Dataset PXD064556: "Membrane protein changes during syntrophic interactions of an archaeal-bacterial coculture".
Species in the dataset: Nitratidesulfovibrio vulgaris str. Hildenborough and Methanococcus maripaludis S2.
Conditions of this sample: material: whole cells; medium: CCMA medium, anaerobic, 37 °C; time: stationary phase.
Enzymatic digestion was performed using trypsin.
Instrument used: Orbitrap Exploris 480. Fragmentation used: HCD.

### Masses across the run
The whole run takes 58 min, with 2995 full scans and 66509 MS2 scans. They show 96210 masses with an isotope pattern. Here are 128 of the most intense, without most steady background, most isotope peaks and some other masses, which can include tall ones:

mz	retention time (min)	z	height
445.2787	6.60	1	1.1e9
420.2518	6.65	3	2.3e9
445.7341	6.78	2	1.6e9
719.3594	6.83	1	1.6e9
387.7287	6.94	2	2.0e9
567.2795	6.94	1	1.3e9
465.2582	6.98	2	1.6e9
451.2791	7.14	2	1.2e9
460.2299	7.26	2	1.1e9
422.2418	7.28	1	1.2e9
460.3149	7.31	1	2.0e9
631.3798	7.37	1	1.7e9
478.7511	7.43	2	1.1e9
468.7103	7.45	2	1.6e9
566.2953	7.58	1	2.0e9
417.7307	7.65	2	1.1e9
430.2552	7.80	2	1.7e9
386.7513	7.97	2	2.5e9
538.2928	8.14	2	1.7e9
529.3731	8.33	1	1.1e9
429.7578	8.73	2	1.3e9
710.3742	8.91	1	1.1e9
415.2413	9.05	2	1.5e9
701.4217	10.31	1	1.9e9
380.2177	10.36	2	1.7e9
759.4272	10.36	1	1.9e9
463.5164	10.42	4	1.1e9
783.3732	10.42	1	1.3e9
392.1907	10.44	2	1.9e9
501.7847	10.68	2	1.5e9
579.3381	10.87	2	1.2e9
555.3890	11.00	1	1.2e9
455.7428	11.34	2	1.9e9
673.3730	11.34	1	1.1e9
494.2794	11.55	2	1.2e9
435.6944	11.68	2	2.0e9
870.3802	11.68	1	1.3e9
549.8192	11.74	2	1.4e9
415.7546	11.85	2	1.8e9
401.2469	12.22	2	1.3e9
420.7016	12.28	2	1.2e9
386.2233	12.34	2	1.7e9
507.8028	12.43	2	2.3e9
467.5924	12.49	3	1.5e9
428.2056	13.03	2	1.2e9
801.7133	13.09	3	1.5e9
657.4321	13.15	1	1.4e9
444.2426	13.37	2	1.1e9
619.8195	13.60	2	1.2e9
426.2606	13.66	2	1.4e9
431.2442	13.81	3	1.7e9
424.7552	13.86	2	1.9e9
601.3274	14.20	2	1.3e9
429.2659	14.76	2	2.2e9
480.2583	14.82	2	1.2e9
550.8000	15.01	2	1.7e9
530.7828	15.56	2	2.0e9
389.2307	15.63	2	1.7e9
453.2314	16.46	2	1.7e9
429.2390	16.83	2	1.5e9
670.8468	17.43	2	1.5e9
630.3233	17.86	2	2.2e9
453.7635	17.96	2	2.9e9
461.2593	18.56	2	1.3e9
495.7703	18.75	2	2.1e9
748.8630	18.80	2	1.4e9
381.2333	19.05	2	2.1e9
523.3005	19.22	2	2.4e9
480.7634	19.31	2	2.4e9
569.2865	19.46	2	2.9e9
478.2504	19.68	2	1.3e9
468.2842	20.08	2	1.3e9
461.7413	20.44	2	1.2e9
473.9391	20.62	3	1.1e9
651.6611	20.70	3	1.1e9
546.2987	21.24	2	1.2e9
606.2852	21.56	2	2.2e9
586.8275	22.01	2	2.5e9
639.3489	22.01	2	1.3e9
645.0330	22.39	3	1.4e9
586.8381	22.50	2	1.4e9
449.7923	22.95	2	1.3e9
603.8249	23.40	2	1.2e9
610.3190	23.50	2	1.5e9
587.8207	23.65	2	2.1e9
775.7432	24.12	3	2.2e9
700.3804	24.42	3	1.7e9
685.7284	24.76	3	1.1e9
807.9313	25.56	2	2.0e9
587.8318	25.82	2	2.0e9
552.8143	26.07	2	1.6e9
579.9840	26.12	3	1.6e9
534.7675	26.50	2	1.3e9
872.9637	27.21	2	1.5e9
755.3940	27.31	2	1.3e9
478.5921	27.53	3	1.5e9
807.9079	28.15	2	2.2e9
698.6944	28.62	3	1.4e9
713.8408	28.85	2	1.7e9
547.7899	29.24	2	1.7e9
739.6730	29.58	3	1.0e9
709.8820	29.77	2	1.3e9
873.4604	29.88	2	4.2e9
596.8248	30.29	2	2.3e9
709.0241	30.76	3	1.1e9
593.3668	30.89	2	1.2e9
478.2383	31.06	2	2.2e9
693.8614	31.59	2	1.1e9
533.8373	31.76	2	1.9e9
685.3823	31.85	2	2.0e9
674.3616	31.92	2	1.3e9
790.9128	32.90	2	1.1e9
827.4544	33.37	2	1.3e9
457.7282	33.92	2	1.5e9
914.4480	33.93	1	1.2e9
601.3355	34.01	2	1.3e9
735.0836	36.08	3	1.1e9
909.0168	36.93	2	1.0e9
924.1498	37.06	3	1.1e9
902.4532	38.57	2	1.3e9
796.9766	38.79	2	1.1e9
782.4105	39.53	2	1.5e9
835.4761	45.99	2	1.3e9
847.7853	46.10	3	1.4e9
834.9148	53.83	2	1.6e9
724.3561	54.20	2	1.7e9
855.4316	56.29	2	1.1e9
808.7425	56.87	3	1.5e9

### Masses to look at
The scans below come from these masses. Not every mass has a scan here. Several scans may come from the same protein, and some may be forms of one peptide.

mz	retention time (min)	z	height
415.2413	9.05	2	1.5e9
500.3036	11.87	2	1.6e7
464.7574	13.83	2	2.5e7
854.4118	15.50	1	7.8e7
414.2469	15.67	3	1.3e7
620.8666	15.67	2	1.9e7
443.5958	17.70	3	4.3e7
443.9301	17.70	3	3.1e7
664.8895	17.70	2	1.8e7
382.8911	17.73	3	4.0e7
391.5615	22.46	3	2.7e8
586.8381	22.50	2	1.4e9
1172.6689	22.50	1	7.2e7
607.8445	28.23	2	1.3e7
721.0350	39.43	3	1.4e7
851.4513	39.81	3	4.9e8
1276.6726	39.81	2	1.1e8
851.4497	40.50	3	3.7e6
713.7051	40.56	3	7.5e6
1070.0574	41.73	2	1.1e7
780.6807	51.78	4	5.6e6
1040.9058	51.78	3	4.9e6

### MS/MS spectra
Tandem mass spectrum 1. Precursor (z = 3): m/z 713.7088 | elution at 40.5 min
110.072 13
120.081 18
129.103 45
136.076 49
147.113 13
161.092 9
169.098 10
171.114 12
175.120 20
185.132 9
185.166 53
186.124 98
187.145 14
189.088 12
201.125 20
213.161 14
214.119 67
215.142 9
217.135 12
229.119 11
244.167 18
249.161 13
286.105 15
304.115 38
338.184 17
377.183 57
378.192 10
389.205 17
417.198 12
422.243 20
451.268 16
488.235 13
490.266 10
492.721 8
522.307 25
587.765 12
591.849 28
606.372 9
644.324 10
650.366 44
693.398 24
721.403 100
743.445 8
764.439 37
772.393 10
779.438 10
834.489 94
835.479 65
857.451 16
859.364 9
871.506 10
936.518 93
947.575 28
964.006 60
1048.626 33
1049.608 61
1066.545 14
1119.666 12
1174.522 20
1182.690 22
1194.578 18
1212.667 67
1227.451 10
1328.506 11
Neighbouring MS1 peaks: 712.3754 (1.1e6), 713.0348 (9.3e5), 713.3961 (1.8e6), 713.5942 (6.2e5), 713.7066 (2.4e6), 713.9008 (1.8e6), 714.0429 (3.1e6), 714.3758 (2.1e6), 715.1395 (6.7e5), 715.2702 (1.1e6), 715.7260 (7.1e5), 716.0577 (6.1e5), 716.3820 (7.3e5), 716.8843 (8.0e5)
Peptide candidates:
* TSDIAGDGTTTATILAQAIYR	99%
From: Chaperonin GroEL (groEL, Q72AL6, Nitratidesulfovibrio vulgaris)
Fragment annotation:
  721.40 y(6)
  834.49 y(7)
  136.08 immonium Y
  650.37 y(5)
  304.12 b(3)
  1048.63 y(9)
  947.58 y(8)
  522.31 y(4)
  1174.52 b(13)-H2O
  175.12 y(1)
  338.18 y(2)
  389.21 a(4)
  451.27 y(3)
  286.11 b(3)-H2O
  488.24 b(5)
  417.20 b(4)
  1119.67 y(10)
  189.09 b(2)
  161.09 a(2)

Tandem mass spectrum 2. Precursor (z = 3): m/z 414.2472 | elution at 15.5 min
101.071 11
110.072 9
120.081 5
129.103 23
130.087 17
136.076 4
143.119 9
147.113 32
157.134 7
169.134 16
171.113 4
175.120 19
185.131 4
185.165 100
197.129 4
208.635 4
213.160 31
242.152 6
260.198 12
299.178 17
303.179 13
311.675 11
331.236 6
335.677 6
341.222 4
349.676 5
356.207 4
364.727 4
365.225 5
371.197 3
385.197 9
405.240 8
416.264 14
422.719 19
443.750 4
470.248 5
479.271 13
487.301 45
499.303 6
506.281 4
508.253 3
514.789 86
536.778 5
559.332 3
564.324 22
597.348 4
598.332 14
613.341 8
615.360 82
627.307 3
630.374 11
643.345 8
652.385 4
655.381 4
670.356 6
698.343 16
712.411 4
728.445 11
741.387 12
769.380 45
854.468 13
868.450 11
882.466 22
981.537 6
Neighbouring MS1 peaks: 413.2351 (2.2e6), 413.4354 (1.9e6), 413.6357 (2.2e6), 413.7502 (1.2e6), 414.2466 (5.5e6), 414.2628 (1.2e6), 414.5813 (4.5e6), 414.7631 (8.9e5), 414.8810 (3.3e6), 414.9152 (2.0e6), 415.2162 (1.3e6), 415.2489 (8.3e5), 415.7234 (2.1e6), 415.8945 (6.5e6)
Peptide candidates:
* LVAAGRNPMAIK	99%
From: Chaperonin GroEL (groEL, Q72AL6, Nitratidesulfovibrio vulgaris)
Fragment annotation:
  185.17 a(2)
  514.79 y(10)^2
  147.11 y(1)
  213.16 b(2)
  129.10 y(1)-H2O
  564.32 y(11)^2
  130.09 y(1)-NH3
  479.27 y(9)^2
  260.20 y(2)
  242.15 internal VAA
  331.24 y(3)
  981.54 b(10)
  443.75 y(8)^2
  356.21 internal AAGR
  506.28 y(10)-NH3^2
  559.33 y(5)
Apparently also in the isolation window: VLQALGAR [z=2] - y(1) 175.12, y(3) 303.18, b(3) 341.22, y(4) 416.26, y(5) 487.30, y(6) 615.36, y(7) 728.45

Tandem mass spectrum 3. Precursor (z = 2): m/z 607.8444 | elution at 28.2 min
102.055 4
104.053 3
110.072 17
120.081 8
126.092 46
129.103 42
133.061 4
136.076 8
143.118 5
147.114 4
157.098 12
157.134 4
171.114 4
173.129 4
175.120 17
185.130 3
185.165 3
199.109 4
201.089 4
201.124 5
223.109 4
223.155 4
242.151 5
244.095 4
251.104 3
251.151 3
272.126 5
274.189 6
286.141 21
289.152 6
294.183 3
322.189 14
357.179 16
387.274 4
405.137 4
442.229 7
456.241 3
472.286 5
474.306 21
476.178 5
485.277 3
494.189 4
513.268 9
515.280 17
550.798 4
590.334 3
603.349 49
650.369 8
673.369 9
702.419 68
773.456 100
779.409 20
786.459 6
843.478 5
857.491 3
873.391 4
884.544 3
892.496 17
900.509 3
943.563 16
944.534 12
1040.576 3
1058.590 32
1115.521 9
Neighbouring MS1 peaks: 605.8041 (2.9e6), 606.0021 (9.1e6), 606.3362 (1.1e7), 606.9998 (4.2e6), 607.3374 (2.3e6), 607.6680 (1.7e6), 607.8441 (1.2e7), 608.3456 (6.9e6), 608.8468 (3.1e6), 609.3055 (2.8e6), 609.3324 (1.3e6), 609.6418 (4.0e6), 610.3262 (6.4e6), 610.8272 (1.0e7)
Peptide candidates:
* GVDK[Acetyl]AVESLVR	99%
From: Chaperonin GroEL (groEL, Q72AL6, Nitratidesulfovibrio vulgaris)
Fragment annotation:
  773.46 y(7)
  702.42 y(6)
  603.35 y(5)
  126.09 immonium K(ac)-NH3
  129.10 a(2)
  1058.59 y(9)
  474.31 y(4)
  286.14 internal DK[Acetyl]
  175.12 y(1)
  357.18 internal DK[Acetyl]A
  943.56 y(8)
  157.10 b(2)
  513.27 b(5)
  442.23 b(4)
  274.19 y(2)
  143.12 immonium K(ac)
  472.29 y(8)^2
  201.12 internal SL
  242.15 internal K[Acetyl]A
  272.13 b(3)
  171.11 internal AV
  102.06 immonium E
  173.13 internal SL-CO
  387.27 y(3)
  1040.58 b(10)
  485.28 a(5)

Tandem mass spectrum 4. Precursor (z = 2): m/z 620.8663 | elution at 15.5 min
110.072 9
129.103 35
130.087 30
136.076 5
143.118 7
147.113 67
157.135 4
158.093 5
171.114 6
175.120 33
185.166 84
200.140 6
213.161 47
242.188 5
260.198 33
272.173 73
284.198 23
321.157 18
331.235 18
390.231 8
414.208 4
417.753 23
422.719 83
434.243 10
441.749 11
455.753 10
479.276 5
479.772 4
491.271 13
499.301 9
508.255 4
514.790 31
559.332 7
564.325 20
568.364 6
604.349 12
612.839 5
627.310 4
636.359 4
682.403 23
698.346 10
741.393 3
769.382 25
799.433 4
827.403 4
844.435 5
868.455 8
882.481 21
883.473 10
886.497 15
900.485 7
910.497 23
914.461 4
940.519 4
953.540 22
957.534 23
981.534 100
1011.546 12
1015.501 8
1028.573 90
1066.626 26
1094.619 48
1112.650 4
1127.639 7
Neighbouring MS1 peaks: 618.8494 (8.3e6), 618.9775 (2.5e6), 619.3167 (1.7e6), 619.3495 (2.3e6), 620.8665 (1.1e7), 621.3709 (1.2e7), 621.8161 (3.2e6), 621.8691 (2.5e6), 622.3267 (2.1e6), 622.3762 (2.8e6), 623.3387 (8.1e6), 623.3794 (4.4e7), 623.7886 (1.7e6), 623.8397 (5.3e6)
The same neutral mass as scan 2, in a different charge state and at about the same time. The peaks in common include scan 2's b(10), y(1), y(2), y(3), y(5), y(9)^2, y(10)^2 and y(11)^2.
Peptide candidates:
* LVAAGRNPMAIK	99%
From: Chaperonin GroEL (groEL, Q72AL6, Nitratidesulfovibrio vulgaris)
Fragment annotation:
  981.53 b(10)
  1028.57 y(10)
  185.17 a(2)
  147.11 y(1)
  1094.62 b(11)
  213.16 b(2)
  129.10 y(1)-H2O
  260.20 y(2)
  514.79 y(10)^2
  130.09 y(1)-NH3
  1066.63 a(11)
  284.20 b(3)
  957.53 y(9)
  682.40 b(7)
  910.50 b(9)
  953.54 a(10)
  564.33 y(11)^2
  331.24 y(3)
  886.50 y(8)
  491.27 b(10)^2
  1011.55 y(10)-NH3
  455.75 b(9)^2
  390.23 b(8)^2
  559.33 y(5)
  1127.64 y(11)
  143.12 internal VA-CO
  568.36 b(6)
  171.11 internal VA
  479.28 y(9)^2
  242.19 y(2)-H2O

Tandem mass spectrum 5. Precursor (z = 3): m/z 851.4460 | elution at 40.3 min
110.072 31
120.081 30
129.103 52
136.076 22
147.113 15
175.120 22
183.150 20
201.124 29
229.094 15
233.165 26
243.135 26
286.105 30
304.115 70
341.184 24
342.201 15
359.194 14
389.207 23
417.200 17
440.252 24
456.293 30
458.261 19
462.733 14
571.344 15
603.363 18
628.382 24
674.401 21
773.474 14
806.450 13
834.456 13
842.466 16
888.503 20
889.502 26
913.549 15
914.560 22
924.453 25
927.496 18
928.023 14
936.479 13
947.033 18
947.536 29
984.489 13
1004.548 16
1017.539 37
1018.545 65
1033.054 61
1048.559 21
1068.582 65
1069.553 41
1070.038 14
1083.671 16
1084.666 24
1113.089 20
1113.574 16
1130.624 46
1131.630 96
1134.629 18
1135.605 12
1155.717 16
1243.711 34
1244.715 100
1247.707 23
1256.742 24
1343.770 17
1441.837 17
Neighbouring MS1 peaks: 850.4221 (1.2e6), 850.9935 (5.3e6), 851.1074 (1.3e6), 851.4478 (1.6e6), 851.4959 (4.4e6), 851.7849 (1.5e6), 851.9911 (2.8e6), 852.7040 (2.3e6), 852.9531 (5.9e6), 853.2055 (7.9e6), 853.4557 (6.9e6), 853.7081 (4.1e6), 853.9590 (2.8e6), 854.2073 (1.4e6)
Relative to scan 1, the neutral mass is about 413.21 Da heavier. Recurring here: scan 1's b(3) and b(4). Moved by the same mass: scan 1's y(6) to 1134.63 (y(10) here), y(7) to 1247.71 (y(11) here).
Peptide candidates:
* TSDIAGDGTTTATILAQAIYREGVK	90%
From: Chaperonin GroEL (groEL, Q72AL6, Nitratidesulfovibrio vulgaris)
Fragment annotation:
  304.12 b(3)
  1068.58 y(21)^2
  1033.05 y(20)^2
  129.10 y(1)-H2O
  286.11 b(3)-H2O
  947.54 y(18)^2 13C
  1247.71 y(11)
  389.21 a(4)
  136.08 immonium Y
  1134.63 y(10)
  947.03 y(18)^2
  417.20 b(4)
  1343.77 y(12)-NH3
  1004.55 y(19)^2
  147.11 y(1)
Apparently also in the isolation window: VGTTVIIEDVAFPIAR [z=2] - y(1) 175.12, b(4) 359.19, y(4) 456.29, b(5) 458.26, b(6) 571.34, y(5) 603.36, y(6) 674.40, y(7) 773.47, y(8) 888.50, y(9) 1017.54, y(10) 1130.62, y(11) 1243.71

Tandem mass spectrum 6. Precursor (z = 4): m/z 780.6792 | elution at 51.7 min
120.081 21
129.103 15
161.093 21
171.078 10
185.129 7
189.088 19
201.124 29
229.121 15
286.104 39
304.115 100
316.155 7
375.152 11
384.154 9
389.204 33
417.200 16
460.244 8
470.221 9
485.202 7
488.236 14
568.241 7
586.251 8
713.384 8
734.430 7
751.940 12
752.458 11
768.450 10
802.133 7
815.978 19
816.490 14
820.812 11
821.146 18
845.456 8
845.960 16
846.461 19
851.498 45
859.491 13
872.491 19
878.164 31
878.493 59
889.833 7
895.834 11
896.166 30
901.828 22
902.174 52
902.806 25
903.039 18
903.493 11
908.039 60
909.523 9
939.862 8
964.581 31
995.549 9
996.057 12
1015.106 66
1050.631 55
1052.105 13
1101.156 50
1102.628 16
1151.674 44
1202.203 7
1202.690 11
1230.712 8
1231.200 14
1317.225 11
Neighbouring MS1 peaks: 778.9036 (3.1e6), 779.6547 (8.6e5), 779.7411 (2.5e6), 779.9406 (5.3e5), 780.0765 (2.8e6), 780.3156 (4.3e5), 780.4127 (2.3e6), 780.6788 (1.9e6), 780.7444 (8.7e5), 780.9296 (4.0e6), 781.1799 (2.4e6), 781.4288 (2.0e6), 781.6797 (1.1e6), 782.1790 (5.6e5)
Against scan 5, this peptide measures about 567.37 Da heavier. The peaks in common include scan 5's b(3) and b(4). Shifted by that mass, divided by the ion's charge: scan 5's y(18)^2 to 1230.71 (y(24)^2 here).
Peptide candidates:
* TSDIAGDGTTTATILAQAIYREGVKLVAAGR	99%
From: Chaperonin GroEL (groEL, Q72AL6, Nitratidesulfovibrio vulgaris)
Fragment annotation:
  304.12 b(3)
  1015.11 y(19)^2
  908.04 y(17)^2
  878.49 y(26)^3 13C
  1050.63 y(20)^2
  1101.16 y(21)^2
  851.50 y(16)^2
  1151.67 y(22)^2
  286.10 b(3)-H2O
  389.20 a(4)
  964.58 y(18)^2
  878.16 y(26)^3
  201.12 internal DI-CO
  901.83 y(27)^3
  161.09 a(2)
  815.98 y(15)^2
  189.09 b(2)
  821.15 y(24)^3 13C
  417.20 b(4)
  229.12 internal DI
  488.24 b(5)
  751.94 y(14)^2
  375.15 internal DGTT
  820.81 y(24)^3
  171.08 b(2)-H2O
  470.22 b(5)-H2O
  845.46 b(25)^3
  939.86 b(28)^3
  1230.71 y(24)^2
  460.24 a(5)
  1202.20 y(23)^2
  734.43 y(21)^3
  185.13 internal IA
  316.16 internal SDI

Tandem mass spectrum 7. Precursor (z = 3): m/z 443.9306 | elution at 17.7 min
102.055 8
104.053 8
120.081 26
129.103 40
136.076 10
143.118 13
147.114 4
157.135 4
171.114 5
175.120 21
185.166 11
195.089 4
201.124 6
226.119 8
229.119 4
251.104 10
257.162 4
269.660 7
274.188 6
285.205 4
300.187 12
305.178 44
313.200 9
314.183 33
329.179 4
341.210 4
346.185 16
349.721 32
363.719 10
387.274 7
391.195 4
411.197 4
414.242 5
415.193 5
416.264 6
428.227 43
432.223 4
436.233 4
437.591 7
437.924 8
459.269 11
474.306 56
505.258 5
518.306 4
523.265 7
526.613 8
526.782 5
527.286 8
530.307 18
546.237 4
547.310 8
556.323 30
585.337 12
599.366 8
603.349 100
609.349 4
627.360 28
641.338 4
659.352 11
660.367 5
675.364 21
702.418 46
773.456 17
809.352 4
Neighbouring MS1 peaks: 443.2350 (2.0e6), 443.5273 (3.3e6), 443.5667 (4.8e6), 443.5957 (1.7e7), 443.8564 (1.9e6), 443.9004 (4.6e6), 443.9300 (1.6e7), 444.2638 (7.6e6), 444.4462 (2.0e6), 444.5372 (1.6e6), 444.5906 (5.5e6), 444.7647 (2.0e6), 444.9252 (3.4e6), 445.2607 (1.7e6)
Peptide candidates:
* RGVDKAVESLVR with an M+1 precursor	99%
From: Chaperonin GroEL (groEL, Q72AL6, Nitratidesulfovibrio vulgaris)
Fragment annotation:
  603.35 y(5)
  474.31 y(4)
  702.42 y(6)
  305.18 b(6)-H2O^2
  428.23 b(4)
  314.18 b(6)^2
  556.32 b(5)
  627.36 b(6)
  175.12 y(1)
  773.46 y(7)
  143.12 internal AV-CO
  585.34 y(5)-H2O
  363.72 b(7)^2
  313.20 b(3)
  437.92 prec-NH3^3
  599.37 a(6)
  102.06 immonium E
  387.27 y(3)
  269.66 b(5)-H2O^2
  437.59 prec-H2O^3
  274.19 y(2)
  201.12 internal SL
  171.11 internal AV
  609.35 b(6)-H2O
  285.21 a(3)
  411.20 b(4)-NH3
  257.16 y(2)-NH3
  229.12 internal VE

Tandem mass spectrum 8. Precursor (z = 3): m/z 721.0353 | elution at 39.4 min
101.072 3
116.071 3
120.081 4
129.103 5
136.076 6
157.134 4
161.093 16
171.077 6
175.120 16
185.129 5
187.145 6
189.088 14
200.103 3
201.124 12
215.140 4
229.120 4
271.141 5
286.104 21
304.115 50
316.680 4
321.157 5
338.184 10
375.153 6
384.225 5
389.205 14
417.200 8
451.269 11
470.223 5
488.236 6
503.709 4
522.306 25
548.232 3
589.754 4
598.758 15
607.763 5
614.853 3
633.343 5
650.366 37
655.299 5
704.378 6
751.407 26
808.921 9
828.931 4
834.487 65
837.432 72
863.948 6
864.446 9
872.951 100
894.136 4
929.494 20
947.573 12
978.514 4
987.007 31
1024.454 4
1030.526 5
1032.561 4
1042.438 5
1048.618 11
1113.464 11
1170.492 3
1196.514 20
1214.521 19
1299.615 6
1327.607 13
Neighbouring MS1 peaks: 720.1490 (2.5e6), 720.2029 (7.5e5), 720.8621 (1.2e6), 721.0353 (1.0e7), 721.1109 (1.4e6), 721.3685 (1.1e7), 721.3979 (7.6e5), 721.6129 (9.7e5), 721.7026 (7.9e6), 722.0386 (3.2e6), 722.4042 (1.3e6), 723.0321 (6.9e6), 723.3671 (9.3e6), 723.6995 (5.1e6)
Against scan 1, this peptide measures about 21.98 Da heavier. Recurring here: scan 1's y(1), y(2), y(3), y(4), y(5), y(7), y(8) and y(9).
Peptide candidates:
* TSDIAGDGTTTATILAQAIYR plus a sodium ion in place of a proton (+21.982 Da), site not determined	90%
From: Chaperonin GroEL (groEL, Q72AL6, Nitratidesulfovibrio vulgaris)
Fragment annotation:
  872.95 y(17)^2
  837.43 y(16)^2
  834.49 y(7)
  304.12 b(3)
  650.37 y(5)
  987.01 y(19)^2
  522.31 y(4)
  286.10 b(3)-H2O
  929.49 y(18)^2
  1196.51 b(13)-H2O
  1214.52 b(13)
  175.12 y(1)
  161.09 a(2)
  389.21 a(4)
  189.09 b(2)
  1327.61 b(14)
  947.57 y(8)
  201.12 internal DI-CO
  1048.62 y(9)
  451.27 y(3)
  1113.46 b(12)
  338.18 y(2)
  808.92 y(15)^2
  864.45 y(17)-H2O^2 13C
  417.20 b(4)
  704.38 y(6)-NH3
  136.08 immonium Y
  171.08 b(2)-H2O
  187.15 internal TI-CO
  1299.62 a(14)
  488.24 b(5)
  863.95 y(17)-H2O^2
  321.16 y(2)-NH3
  271.14 internal AQA
  633.34 y(5)-NH3
  384.23 internal LAQA
  1042.44 b(11)
  1030.53 y(20)^2
  470.22 b(5)-H2O
  185.13 internal IA
  229.12 internal DI
  157.13 internal IA-CO
  215.14 internal TI
  101.07 immonium Q
  200.10 internal AQ

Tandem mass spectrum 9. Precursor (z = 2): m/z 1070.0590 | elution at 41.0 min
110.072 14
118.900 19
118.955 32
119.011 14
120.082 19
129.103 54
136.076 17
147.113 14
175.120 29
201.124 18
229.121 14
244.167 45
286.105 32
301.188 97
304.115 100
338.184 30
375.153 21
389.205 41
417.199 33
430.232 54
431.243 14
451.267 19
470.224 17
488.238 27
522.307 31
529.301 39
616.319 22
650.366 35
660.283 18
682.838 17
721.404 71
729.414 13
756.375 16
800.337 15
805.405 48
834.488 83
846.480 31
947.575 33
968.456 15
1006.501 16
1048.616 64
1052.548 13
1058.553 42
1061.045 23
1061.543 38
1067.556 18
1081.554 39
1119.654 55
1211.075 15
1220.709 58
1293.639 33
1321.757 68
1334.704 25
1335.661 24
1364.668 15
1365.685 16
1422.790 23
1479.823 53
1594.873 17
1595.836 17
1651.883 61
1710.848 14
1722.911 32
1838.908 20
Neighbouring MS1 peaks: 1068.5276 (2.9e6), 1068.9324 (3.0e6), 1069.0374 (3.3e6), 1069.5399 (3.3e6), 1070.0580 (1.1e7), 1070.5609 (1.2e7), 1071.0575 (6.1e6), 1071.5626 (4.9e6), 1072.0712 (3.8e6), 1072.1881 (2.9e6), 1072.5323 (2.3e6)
Same neutral mass as scan 1, at another charge. Recurring here: that scan's y(3), y(4), y(5), y(6), y(7), y(8), y(9) and y(10).
Peptide candidates:
* TSDIAGDGTTTATILAQAIYR	99%
From: Chaperonin GroEL (groEL, Q72AL6, Nitratidesulfovibrio vulgaris)
Fragment annotation:
  304.12 b(3)
  834.49 y(7)
  721.40 y(6)
  1321.76 y(12)
  1048.62 y(9)
  1651.88 y(16)
  1220.71 y(11)
  1119.65 y(10)
  1479.82 y(14)
  389.21 a(4)
  1061.54 prec-NH3^2
  650.37 y(5)
  947.58 y(8)
  417.20 b(4)
  1722.91 y(17)
  286.11 b(3)-H2O
  522.31 y(4)
  338.18 y(2)
  175.12 y(1)
  488.24 b(5)
  1061.05 prec-H2O^2
  1422.79 y(13)
  375.15 internal DGTT
  451.27 y(3)
  201.12 internal DI-CO
  660.28 b(7)
  136.08 immonium Y
  470.22 b(5)-H2O
  229.12 internal DI

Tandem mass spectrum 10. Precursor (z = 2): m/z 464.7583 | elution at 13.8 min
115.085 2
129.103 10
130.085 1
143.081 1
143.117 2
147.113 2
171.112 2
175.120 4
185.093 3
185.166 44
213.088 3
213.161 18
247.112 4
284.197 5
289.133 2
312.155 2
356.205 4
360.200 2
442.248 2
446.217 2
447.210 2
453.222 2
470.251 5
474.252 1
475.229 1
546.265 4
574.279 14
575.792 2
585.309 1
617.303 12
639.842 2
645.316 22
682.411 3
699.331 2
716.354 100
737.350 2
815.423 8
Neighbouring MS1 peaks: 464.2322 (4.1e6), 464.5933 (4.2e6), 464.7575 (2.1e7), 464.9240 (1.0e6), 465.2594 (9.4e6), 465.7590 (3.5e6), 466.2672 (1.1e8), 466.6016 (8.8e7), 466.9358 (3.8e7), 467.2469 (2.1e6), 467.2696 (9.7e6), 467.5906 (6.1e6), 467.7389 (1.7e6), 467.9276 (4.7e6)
Against scan 4, this peptide measures about 312.22 Da lighter. The peaks in common include scan 4's b(2) and b(3). Moved by the same mass: that scan's y(5) to 247.11 (y(2) here), y(8) to 574.28 (y(5) here), y(9) to 645.32 (y(6) here), y(10) to 716.35 (y(7) here), y(11) to 815.42 (y(8) here).
Peptide candidates:
* LVAAGRNPM	99%
From: Chaperonin GroEL (groEL, Q72AL6, Nitratidesulfovibrio vulgaris)
Fragment annotation:
  716.35 y(7)
  185.17 a(2)
  645.32 y(6)
  213.16 b(2)
  574.28 y(5)
  815.42 y(8)
  284.20 b(3)
  247.11 y(2)
  356.21 internal AAGR
  171.11 internal VA
  143.12 internal VA-CO
  699.33 y(7)-NH3
  143.08 internal AA

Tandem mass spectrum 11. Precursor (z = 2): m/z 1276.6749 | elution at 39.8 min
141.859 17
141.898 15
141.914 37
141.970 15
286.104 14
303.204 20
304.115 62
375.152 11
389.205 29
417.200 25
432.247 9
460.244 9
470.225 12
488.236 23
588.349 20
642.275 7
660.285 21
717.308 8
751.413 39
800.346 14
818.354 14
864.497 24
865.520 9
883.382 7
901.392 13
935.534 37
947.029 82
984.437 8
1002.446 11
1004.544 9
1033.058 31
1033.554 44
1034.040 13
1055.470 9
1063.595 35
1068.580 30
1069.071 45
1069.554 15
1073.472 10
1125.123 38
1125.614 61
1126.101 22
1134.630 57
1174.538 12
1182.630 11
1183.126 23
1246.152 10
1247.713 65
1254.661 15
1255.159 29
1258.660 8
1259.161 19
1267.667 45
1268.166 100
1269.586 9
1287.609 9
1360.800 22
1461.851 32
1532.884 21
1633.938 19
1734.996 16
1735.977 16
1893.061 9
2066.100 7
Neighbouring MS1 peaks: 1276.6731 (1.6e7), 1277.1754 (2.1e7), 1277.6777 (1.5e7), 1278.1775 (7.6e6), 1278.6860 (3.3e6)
The same neutral mass as scan 5, at another charge. Recurring here: that scan's b(3), b(4), y(10), y(11), y(18)^2, y(19)^2, y(20)^2 and y(21)^2.
Peptide candidates:
* TSDIAGDGTTTATILAQAIYREGVK	99%
From: Chaperonin GroEL (groEL, Q72AL6, Nitratidesulfovibrio vulgaris)
Fragment annotation:
  1268.17 prec-NH3^2
  947.03 y(18)^2
  1247.71 y(11)
  304.12 b(3)
  1134.63 y(10)
  1267.67 prec-H2O^2
  1033.55 y(20)^2 13C
  751.41 y(6)
  1125.12 y(22)^2
  935.53 y(8)
  1063.60 y(9)
  1461.85 y(13)
  1033.06 y(20)^2
  1068.58 y(21)^2
  389.21 a(4)
  417.20 b(4)
  864.50 y(7)
  488.24 b(5)
  1183.13 y(23)^2 13C
  1360.80 y(12)
  660.29 b(7)
  1532.88 y(14)
  303.20 y(3)
  588.35 y(5)
  1633.94 y(15)
  1735.00 y(16)
  818.35 b(9)
  800.35 b(9)-H2O
  286.10 b(3)-H2O
  901.39 b(10)-H2O
  470.23 b(5)-H2O
  375.15 internal DGTT
  1182.63 y(23)^2
  1002.45 b(11)-H2O
  1073.47 b(12)-H2O
  432.25 y(4)
  1004.54 y(19)^2
  1287.61 b(14)-H2O
  460.24 a(5)
  1893.06 y(18)
  717.31 b(8)
  642.28 b(7)-H2O

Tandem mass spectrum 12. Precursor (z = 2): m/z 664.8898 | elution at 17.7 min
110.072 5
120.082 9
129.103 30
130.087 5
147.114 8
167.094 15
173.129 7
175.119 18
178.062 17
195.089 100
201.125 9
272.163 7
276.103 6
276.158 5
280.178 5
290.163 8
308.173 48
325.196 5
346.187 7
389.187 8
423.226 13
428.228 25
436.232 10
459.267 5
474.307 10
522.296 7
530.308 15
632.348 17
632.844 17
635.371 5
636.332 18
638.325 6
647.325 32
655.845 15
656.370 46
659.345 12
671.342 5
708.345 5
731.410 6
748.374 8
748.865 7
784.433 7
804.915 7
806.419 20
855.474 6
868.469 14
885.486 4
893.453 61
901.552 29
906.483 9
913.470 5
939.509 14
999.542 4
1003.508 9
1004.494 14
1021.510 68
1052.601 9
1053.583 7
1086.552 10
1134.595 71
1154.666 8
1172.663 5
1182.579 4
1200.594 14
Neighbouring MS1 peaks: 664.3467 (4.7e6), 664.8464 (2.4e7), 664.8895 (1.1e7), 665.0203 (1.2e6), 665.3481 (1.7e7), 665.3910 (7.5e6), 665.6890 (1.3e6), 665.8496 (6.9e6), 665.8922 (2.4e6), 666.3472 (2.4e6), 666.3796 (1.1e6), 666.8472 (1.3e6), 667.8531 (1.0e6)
Relative to scan 3, this peptide measures about 114.09 Da heavier. The peaks in common include that scan's y(1) and y(4). Moved by the same mass: scan 3's b(10) to 1154.67 (b(11) here), y(9) to 1172.66 (y(11) here).
Peptide candidates:
* RGVDKAVESLVR	90%
From: Chaperonin GroEL (groEL, Q72AL6, Nitratidesulfovibrio vulgaris)
Fragment annotation:
  901.55 y(8)
  428.23 b(4)
  175.12 y(1)
  474.31 y(4)
  1154.67 b(11)
  855.47 b(8)
  1172.66 y(11)
Apparently also in the isolation window: GHLQSFEAINGR [z=2] - b(2) 195.09, b(3) 308.17, y(3) 346.19, b(4) 436.23, y(4) 459.27, y(5) 530.31, y(7) 806.42, y(8) 893.45, y(9) 1021.51, y(10) 1134.60

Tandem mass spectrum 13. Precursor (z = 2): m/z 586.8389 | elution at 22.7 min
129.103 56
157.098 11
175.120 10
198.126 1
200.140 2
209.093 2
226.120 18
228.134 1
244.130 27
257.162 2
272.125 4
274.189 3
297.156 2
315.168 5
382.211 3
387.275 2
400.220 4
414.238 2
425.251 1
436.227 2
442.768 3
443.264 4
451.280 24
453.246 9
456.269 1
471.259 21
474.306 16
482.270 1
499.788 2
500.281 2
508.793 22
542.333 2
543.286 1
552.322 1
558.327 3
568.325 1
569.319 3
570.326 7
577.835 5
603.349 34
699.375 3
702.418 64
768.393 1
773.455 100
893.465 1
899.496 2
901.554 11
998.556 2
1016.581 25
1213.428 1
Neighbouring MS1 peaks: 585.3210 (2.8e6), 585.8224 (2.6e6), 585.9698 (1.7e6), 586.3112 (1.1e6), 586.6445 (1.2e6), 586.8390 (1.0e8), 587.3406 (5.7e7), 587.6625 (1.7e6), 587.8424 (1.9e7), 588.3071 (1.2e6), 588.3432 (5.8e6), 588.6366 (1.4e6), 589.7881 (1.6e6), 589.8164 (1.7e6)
Compared with scan 3, the neutral mass is about 42.01 Da lighter. Shared peaks include scan 3's b(3), y(1), y(2), y(3), y(4), y(5), y(6) and y(7). Moved by the same mass, divided by the ion's charge: scan 3's b(4) to 400.22, b(5) to 471.26, b(10) to 998.56, y(8) to 901.55, y(8)^2 to 451.28.
Peptide candidates:
* GVDKAVESLVR	99%
From: Chaperonin GroEL (groEL, Q72AL6, Nitratidesulfovibrio vulgaris)
Fragment annotation:
  773.46 y(7)
  702.42 y(6)
  129.10 a(2)
  603.35 y(5)
  244.13 a(3)
  1016.58 y(9)
  451.28 y(8)^2
  508.79 y(9)^2
  471.26 b(5)
  474.31 y(4)
  901.55 y(8)
  157.10 b(2)
  175.12 y(1)
  453.25 b(5)-H2O
  570.33 b(6)
  577.84 prec-H2O^2
  315.17 internal DKA
  400.22 b(4)
  272.13 b(3)
  443.26 a(5)
  274.19 y(2)
  699.38 b(7)
  558.33 y(10)^2
  442.77 y(8)-NH3^2
  382.21 b(4)-H2O
  257.16 y(2)-NH3
  998.56 b(10)
  414.24 internal VDKA
  387.28 y(3)
  899.50 b(9)
  500.28 y(9)-NH3^2
  200.14 internal KA
  542.33 a(6)
  768.39 b(8)-H2O
  552.32 b(6)-H2O

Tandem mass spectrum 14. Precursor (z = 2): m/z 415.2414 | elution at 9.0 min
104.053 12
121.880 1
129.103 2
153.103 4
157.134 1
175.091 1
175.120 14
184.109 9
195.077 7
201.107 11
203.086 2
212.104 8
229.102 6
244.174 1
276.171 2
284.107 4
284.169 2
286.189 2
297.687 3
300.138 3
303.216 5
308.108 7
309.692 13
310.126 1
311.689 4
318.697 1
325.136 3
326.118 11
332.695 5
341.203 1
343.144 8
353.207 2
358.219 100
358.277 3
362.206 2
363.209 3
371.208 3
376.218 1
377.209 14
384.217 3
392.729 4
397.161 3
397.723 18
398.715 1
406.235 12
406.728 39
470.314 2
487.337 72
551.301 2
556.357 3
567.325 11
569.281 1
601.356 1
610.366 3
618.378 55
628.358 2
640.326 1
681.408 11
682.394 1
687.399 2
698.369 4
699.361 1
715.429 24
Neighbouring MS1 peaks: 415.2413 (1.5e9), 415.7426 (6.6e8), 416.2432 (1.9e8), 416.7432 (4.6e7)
Peptide candidates:
* NPMAIKR	99%
From: Chaperonin GroEL (groEL, Q72AL6, Nitratidesulfovibrio vulgaris)
Fragment annotation:
  358.22 y(6)^2
  487.34 y(4)
  618.38 y(5)
  406.73 prec-NH3^2
  715.43 y(6)
  175.12 y(1)
  309.69 y(5)^2
  406.24 prec-H2O^2
  104.05 immonium M
  201.11 internal PM-CO
  326.12 b(3)-NH3
  184.11 a(2)
  212.10 b(2)
  343.14 b(3)
  195.08 b(2)-NH3
  229.10 internal PM
  303.22 y(2)
  325.14 b(3)-H2O
  300.14 internal PMA
  470.31 y(4)-NH3
  286.19 y(2)-NH3
  203.09 internal MA
  175.09 internal MA-CO
  244.17 y(4)^2
  601.36 y(5)-NH3

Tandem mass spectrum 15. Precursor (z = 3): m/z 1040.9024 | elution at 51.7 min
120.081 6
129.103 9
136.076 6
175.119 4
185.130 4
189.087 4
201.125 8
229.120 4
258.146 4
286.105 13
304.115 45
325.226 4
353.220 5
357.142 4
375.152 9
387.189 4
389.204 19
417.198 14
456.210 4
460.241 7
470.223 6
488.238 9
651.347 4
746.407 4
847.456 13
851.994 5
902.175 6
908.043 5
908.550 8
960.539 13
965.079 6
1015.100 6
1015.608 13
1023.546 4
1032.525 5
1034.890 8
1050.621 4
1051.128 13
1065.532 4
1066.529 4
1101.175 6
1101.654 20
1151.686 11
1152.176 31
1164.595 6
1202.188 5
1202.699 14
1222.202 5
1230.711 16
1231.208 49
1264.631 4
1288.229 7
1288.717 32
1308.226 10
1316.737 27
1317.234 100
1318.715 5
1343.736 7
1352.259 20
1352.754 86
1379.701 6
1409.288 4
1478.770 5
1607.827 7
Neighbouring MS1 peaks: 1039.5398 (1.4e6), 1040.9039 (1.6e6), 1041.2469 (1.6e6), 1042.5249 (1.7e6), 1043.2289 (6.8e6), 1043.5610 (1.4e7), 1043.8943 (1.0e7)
Compared with scan 6, this peptide measures about 1.00 Da heavier. Shared peaks include that scan's b(2), b(3), b(4) and b(5). Shifted by that mass, divided by the ion's charge: that scan's y(16)^2 to 851.99, y(17)^2 to 908.55, y(18)^2 to 965.08, y(19)^2 to 1015.61, y(20)^2 to 1051.13.
Peptide candidates:
* TSDIAGDGTTTATILAQ[Deamidated]AIYREGVKLVAAGR	70%
From: Chaperonin GroEL (groEL, Q72AL6, Nitratidesulfovibrio vulgaris), if the peptide is right
Fragment annotation:
  1317.23 y(26)^2
  1352.75 y(27)^2
  1231.21 y(24)^2
  304.12 b(3)
  1288.72 y(25)^2
  1152.18 y(22)^2
  1101.65 y(21)^2
  389.20 a(4)
  1202.70 y(23)^2
  417.20 b(4)
  1015.61 y(19)^2
  1051.13 y(20)^2
  286.11 b(3)-H2O
  1308.23 y(26)-H2O^2
  488.24 b(5)
  1034.89 prec-H2O^3
  908.55 y(17)^2
  201.13 internal DI-CO
  1343.74 y(27)-H2O^2
  470.22 b(5)-H2O
  136.08 immonium Y
  965.08 y(18)^2
  851.99 y(16)^2
  1222.20 y(24)-H2O^2
  175.12 y(1)
  387.19 internal SDIA
  229.12 internal DI
  185.13 internal IA
  1409.29 y(28)^2
  189.09 b(2)

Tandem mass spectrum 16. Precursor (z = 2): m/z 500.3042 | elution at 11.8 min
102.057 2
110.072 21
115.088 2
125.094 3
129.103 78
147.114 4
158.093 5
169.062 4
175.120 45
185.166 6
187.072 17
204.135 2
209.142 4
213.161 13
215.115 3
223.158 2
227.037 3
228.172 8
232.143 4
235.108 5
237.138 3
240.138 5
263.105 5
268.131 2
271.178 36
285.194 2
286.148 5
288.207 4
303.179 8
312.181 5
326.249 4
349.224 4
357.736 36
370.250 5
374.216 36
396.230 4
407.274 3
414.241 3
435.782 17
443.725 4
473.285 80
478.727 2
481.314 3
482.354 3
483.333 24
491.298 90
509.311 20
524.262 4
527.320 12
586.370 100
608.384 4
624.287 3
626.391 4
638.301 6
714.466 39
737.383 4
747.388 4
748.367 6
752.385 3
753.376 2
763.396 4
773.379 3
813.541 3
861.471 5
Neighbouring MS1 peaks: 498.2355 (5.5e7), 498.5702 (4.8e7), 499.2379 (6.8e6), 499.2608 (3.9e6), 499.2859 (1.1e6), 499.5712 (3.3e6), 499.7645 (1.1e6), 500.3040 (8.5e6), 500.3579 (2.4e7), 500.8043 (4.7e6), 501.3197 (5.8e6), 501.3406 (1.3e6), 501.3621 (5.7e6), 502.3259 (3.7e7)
Peptide candidates:
* EGVKLVAAGR	99%
From: Chaperonin GroEL (groEL, Q72AL6, Nitratidesulfovibrio vulgaris)
Fragment annotation:
  586.37 y(6)
  491.30 prec-H2O^2
  473.29 y(5)
  175.12 y(1)
  714.47 y(7)
  357.74 y(7)^2
  374.22 y(4)
  509.31 b(5)-H2O
  187.07 b(2)
  435.78 y(9)^2
  213.16 internal LV
  527.32 b(5)
  303.18 y(3)
  228.17 internal VK
  185.17 internal LV-CO
  158.09 y(1)-NH3
  608.38 b(6)-H2O
  169.06 b(2)-H2O
  349.22 y(7)-NH3^2
  626.39 b(6)
  396.23 b(4)-H2O
  232.14 y(2)
  414.24 b(4)
  407.27 y(8)^2
  215.12 y(2)-NH3
  813.54 y(8)
  102.06 a(1)
  285.19 internal GVK
  268.13 b(3)-H2O

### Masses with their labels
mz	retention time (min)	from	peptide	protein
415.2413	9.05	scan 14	NPMAIKR	groEL
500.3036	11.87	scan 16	EGVKLVAAGR	groEL
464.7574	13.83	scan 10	LVAAGRNPM	groEL
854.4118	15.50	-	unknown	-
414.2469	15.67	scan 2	LVAAGRNPMAIK	groEL
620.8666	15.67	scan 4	LVAAGRNPMAIK	groEL
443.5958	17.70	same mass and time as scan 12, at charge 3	RGVDKAVESLVR	groEL
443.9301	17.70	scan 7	RGVDKAVESLVR with an M+1 precursor	groEL
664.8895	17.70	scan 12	RGVDKAVESLVR	groEL
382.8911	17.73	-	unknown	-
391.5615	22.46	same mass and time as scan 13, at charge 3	GVDKAVESLVR	groEL
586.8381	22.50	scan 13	GVDKAVESLVR	groEL
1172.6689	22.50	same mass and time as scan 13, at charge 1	GVDKAVESLVR	groEL
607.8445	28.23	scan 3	GVDK[Acetyl]AVESLVR	groEL
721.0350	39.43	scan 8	TSDIAGDGTTTATILAQAIYR with a sodium ion in place of a proton (+21.982 Da) (unlocalised)	groEL
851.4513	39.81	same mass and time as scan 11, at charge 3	TSDIAGDGTTTATILAQAIYREGVK	groEL
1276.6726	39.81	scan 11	TSDIAGDGTTTATILAQAIYREGVK	groEL
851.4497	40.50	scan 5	TSDIAGDGTTTATILAQAIYREGVK	groEL
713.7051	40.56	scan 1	TSDIAGDGTTTATILAQAIYR	groEL
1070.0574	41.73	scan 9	TSDIAGDGTTTATILAQAIYR	groEL
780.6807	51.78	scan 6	TSDIAGDGTTTATILAQAIYREGVKLVAAGR	groEL
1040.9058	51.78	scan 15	TSDIAGDGTTTATILAQ[Deamidated]AIYREGVKLVAAGR (uncertain)	groEL, if the peptide is right

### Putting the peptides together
- Scans 1, 2, 3, 4, 5, 6, 7, 8, 9, 10, 11, 12, 13, 14 and 16: 9 peptides of Chaperonin GroEL (groEL, Q72AL6, Nitratidesulfovibrio vulgaris). These scans cover residues 81-129 of its 547 residues. Scan 15 may belong here too.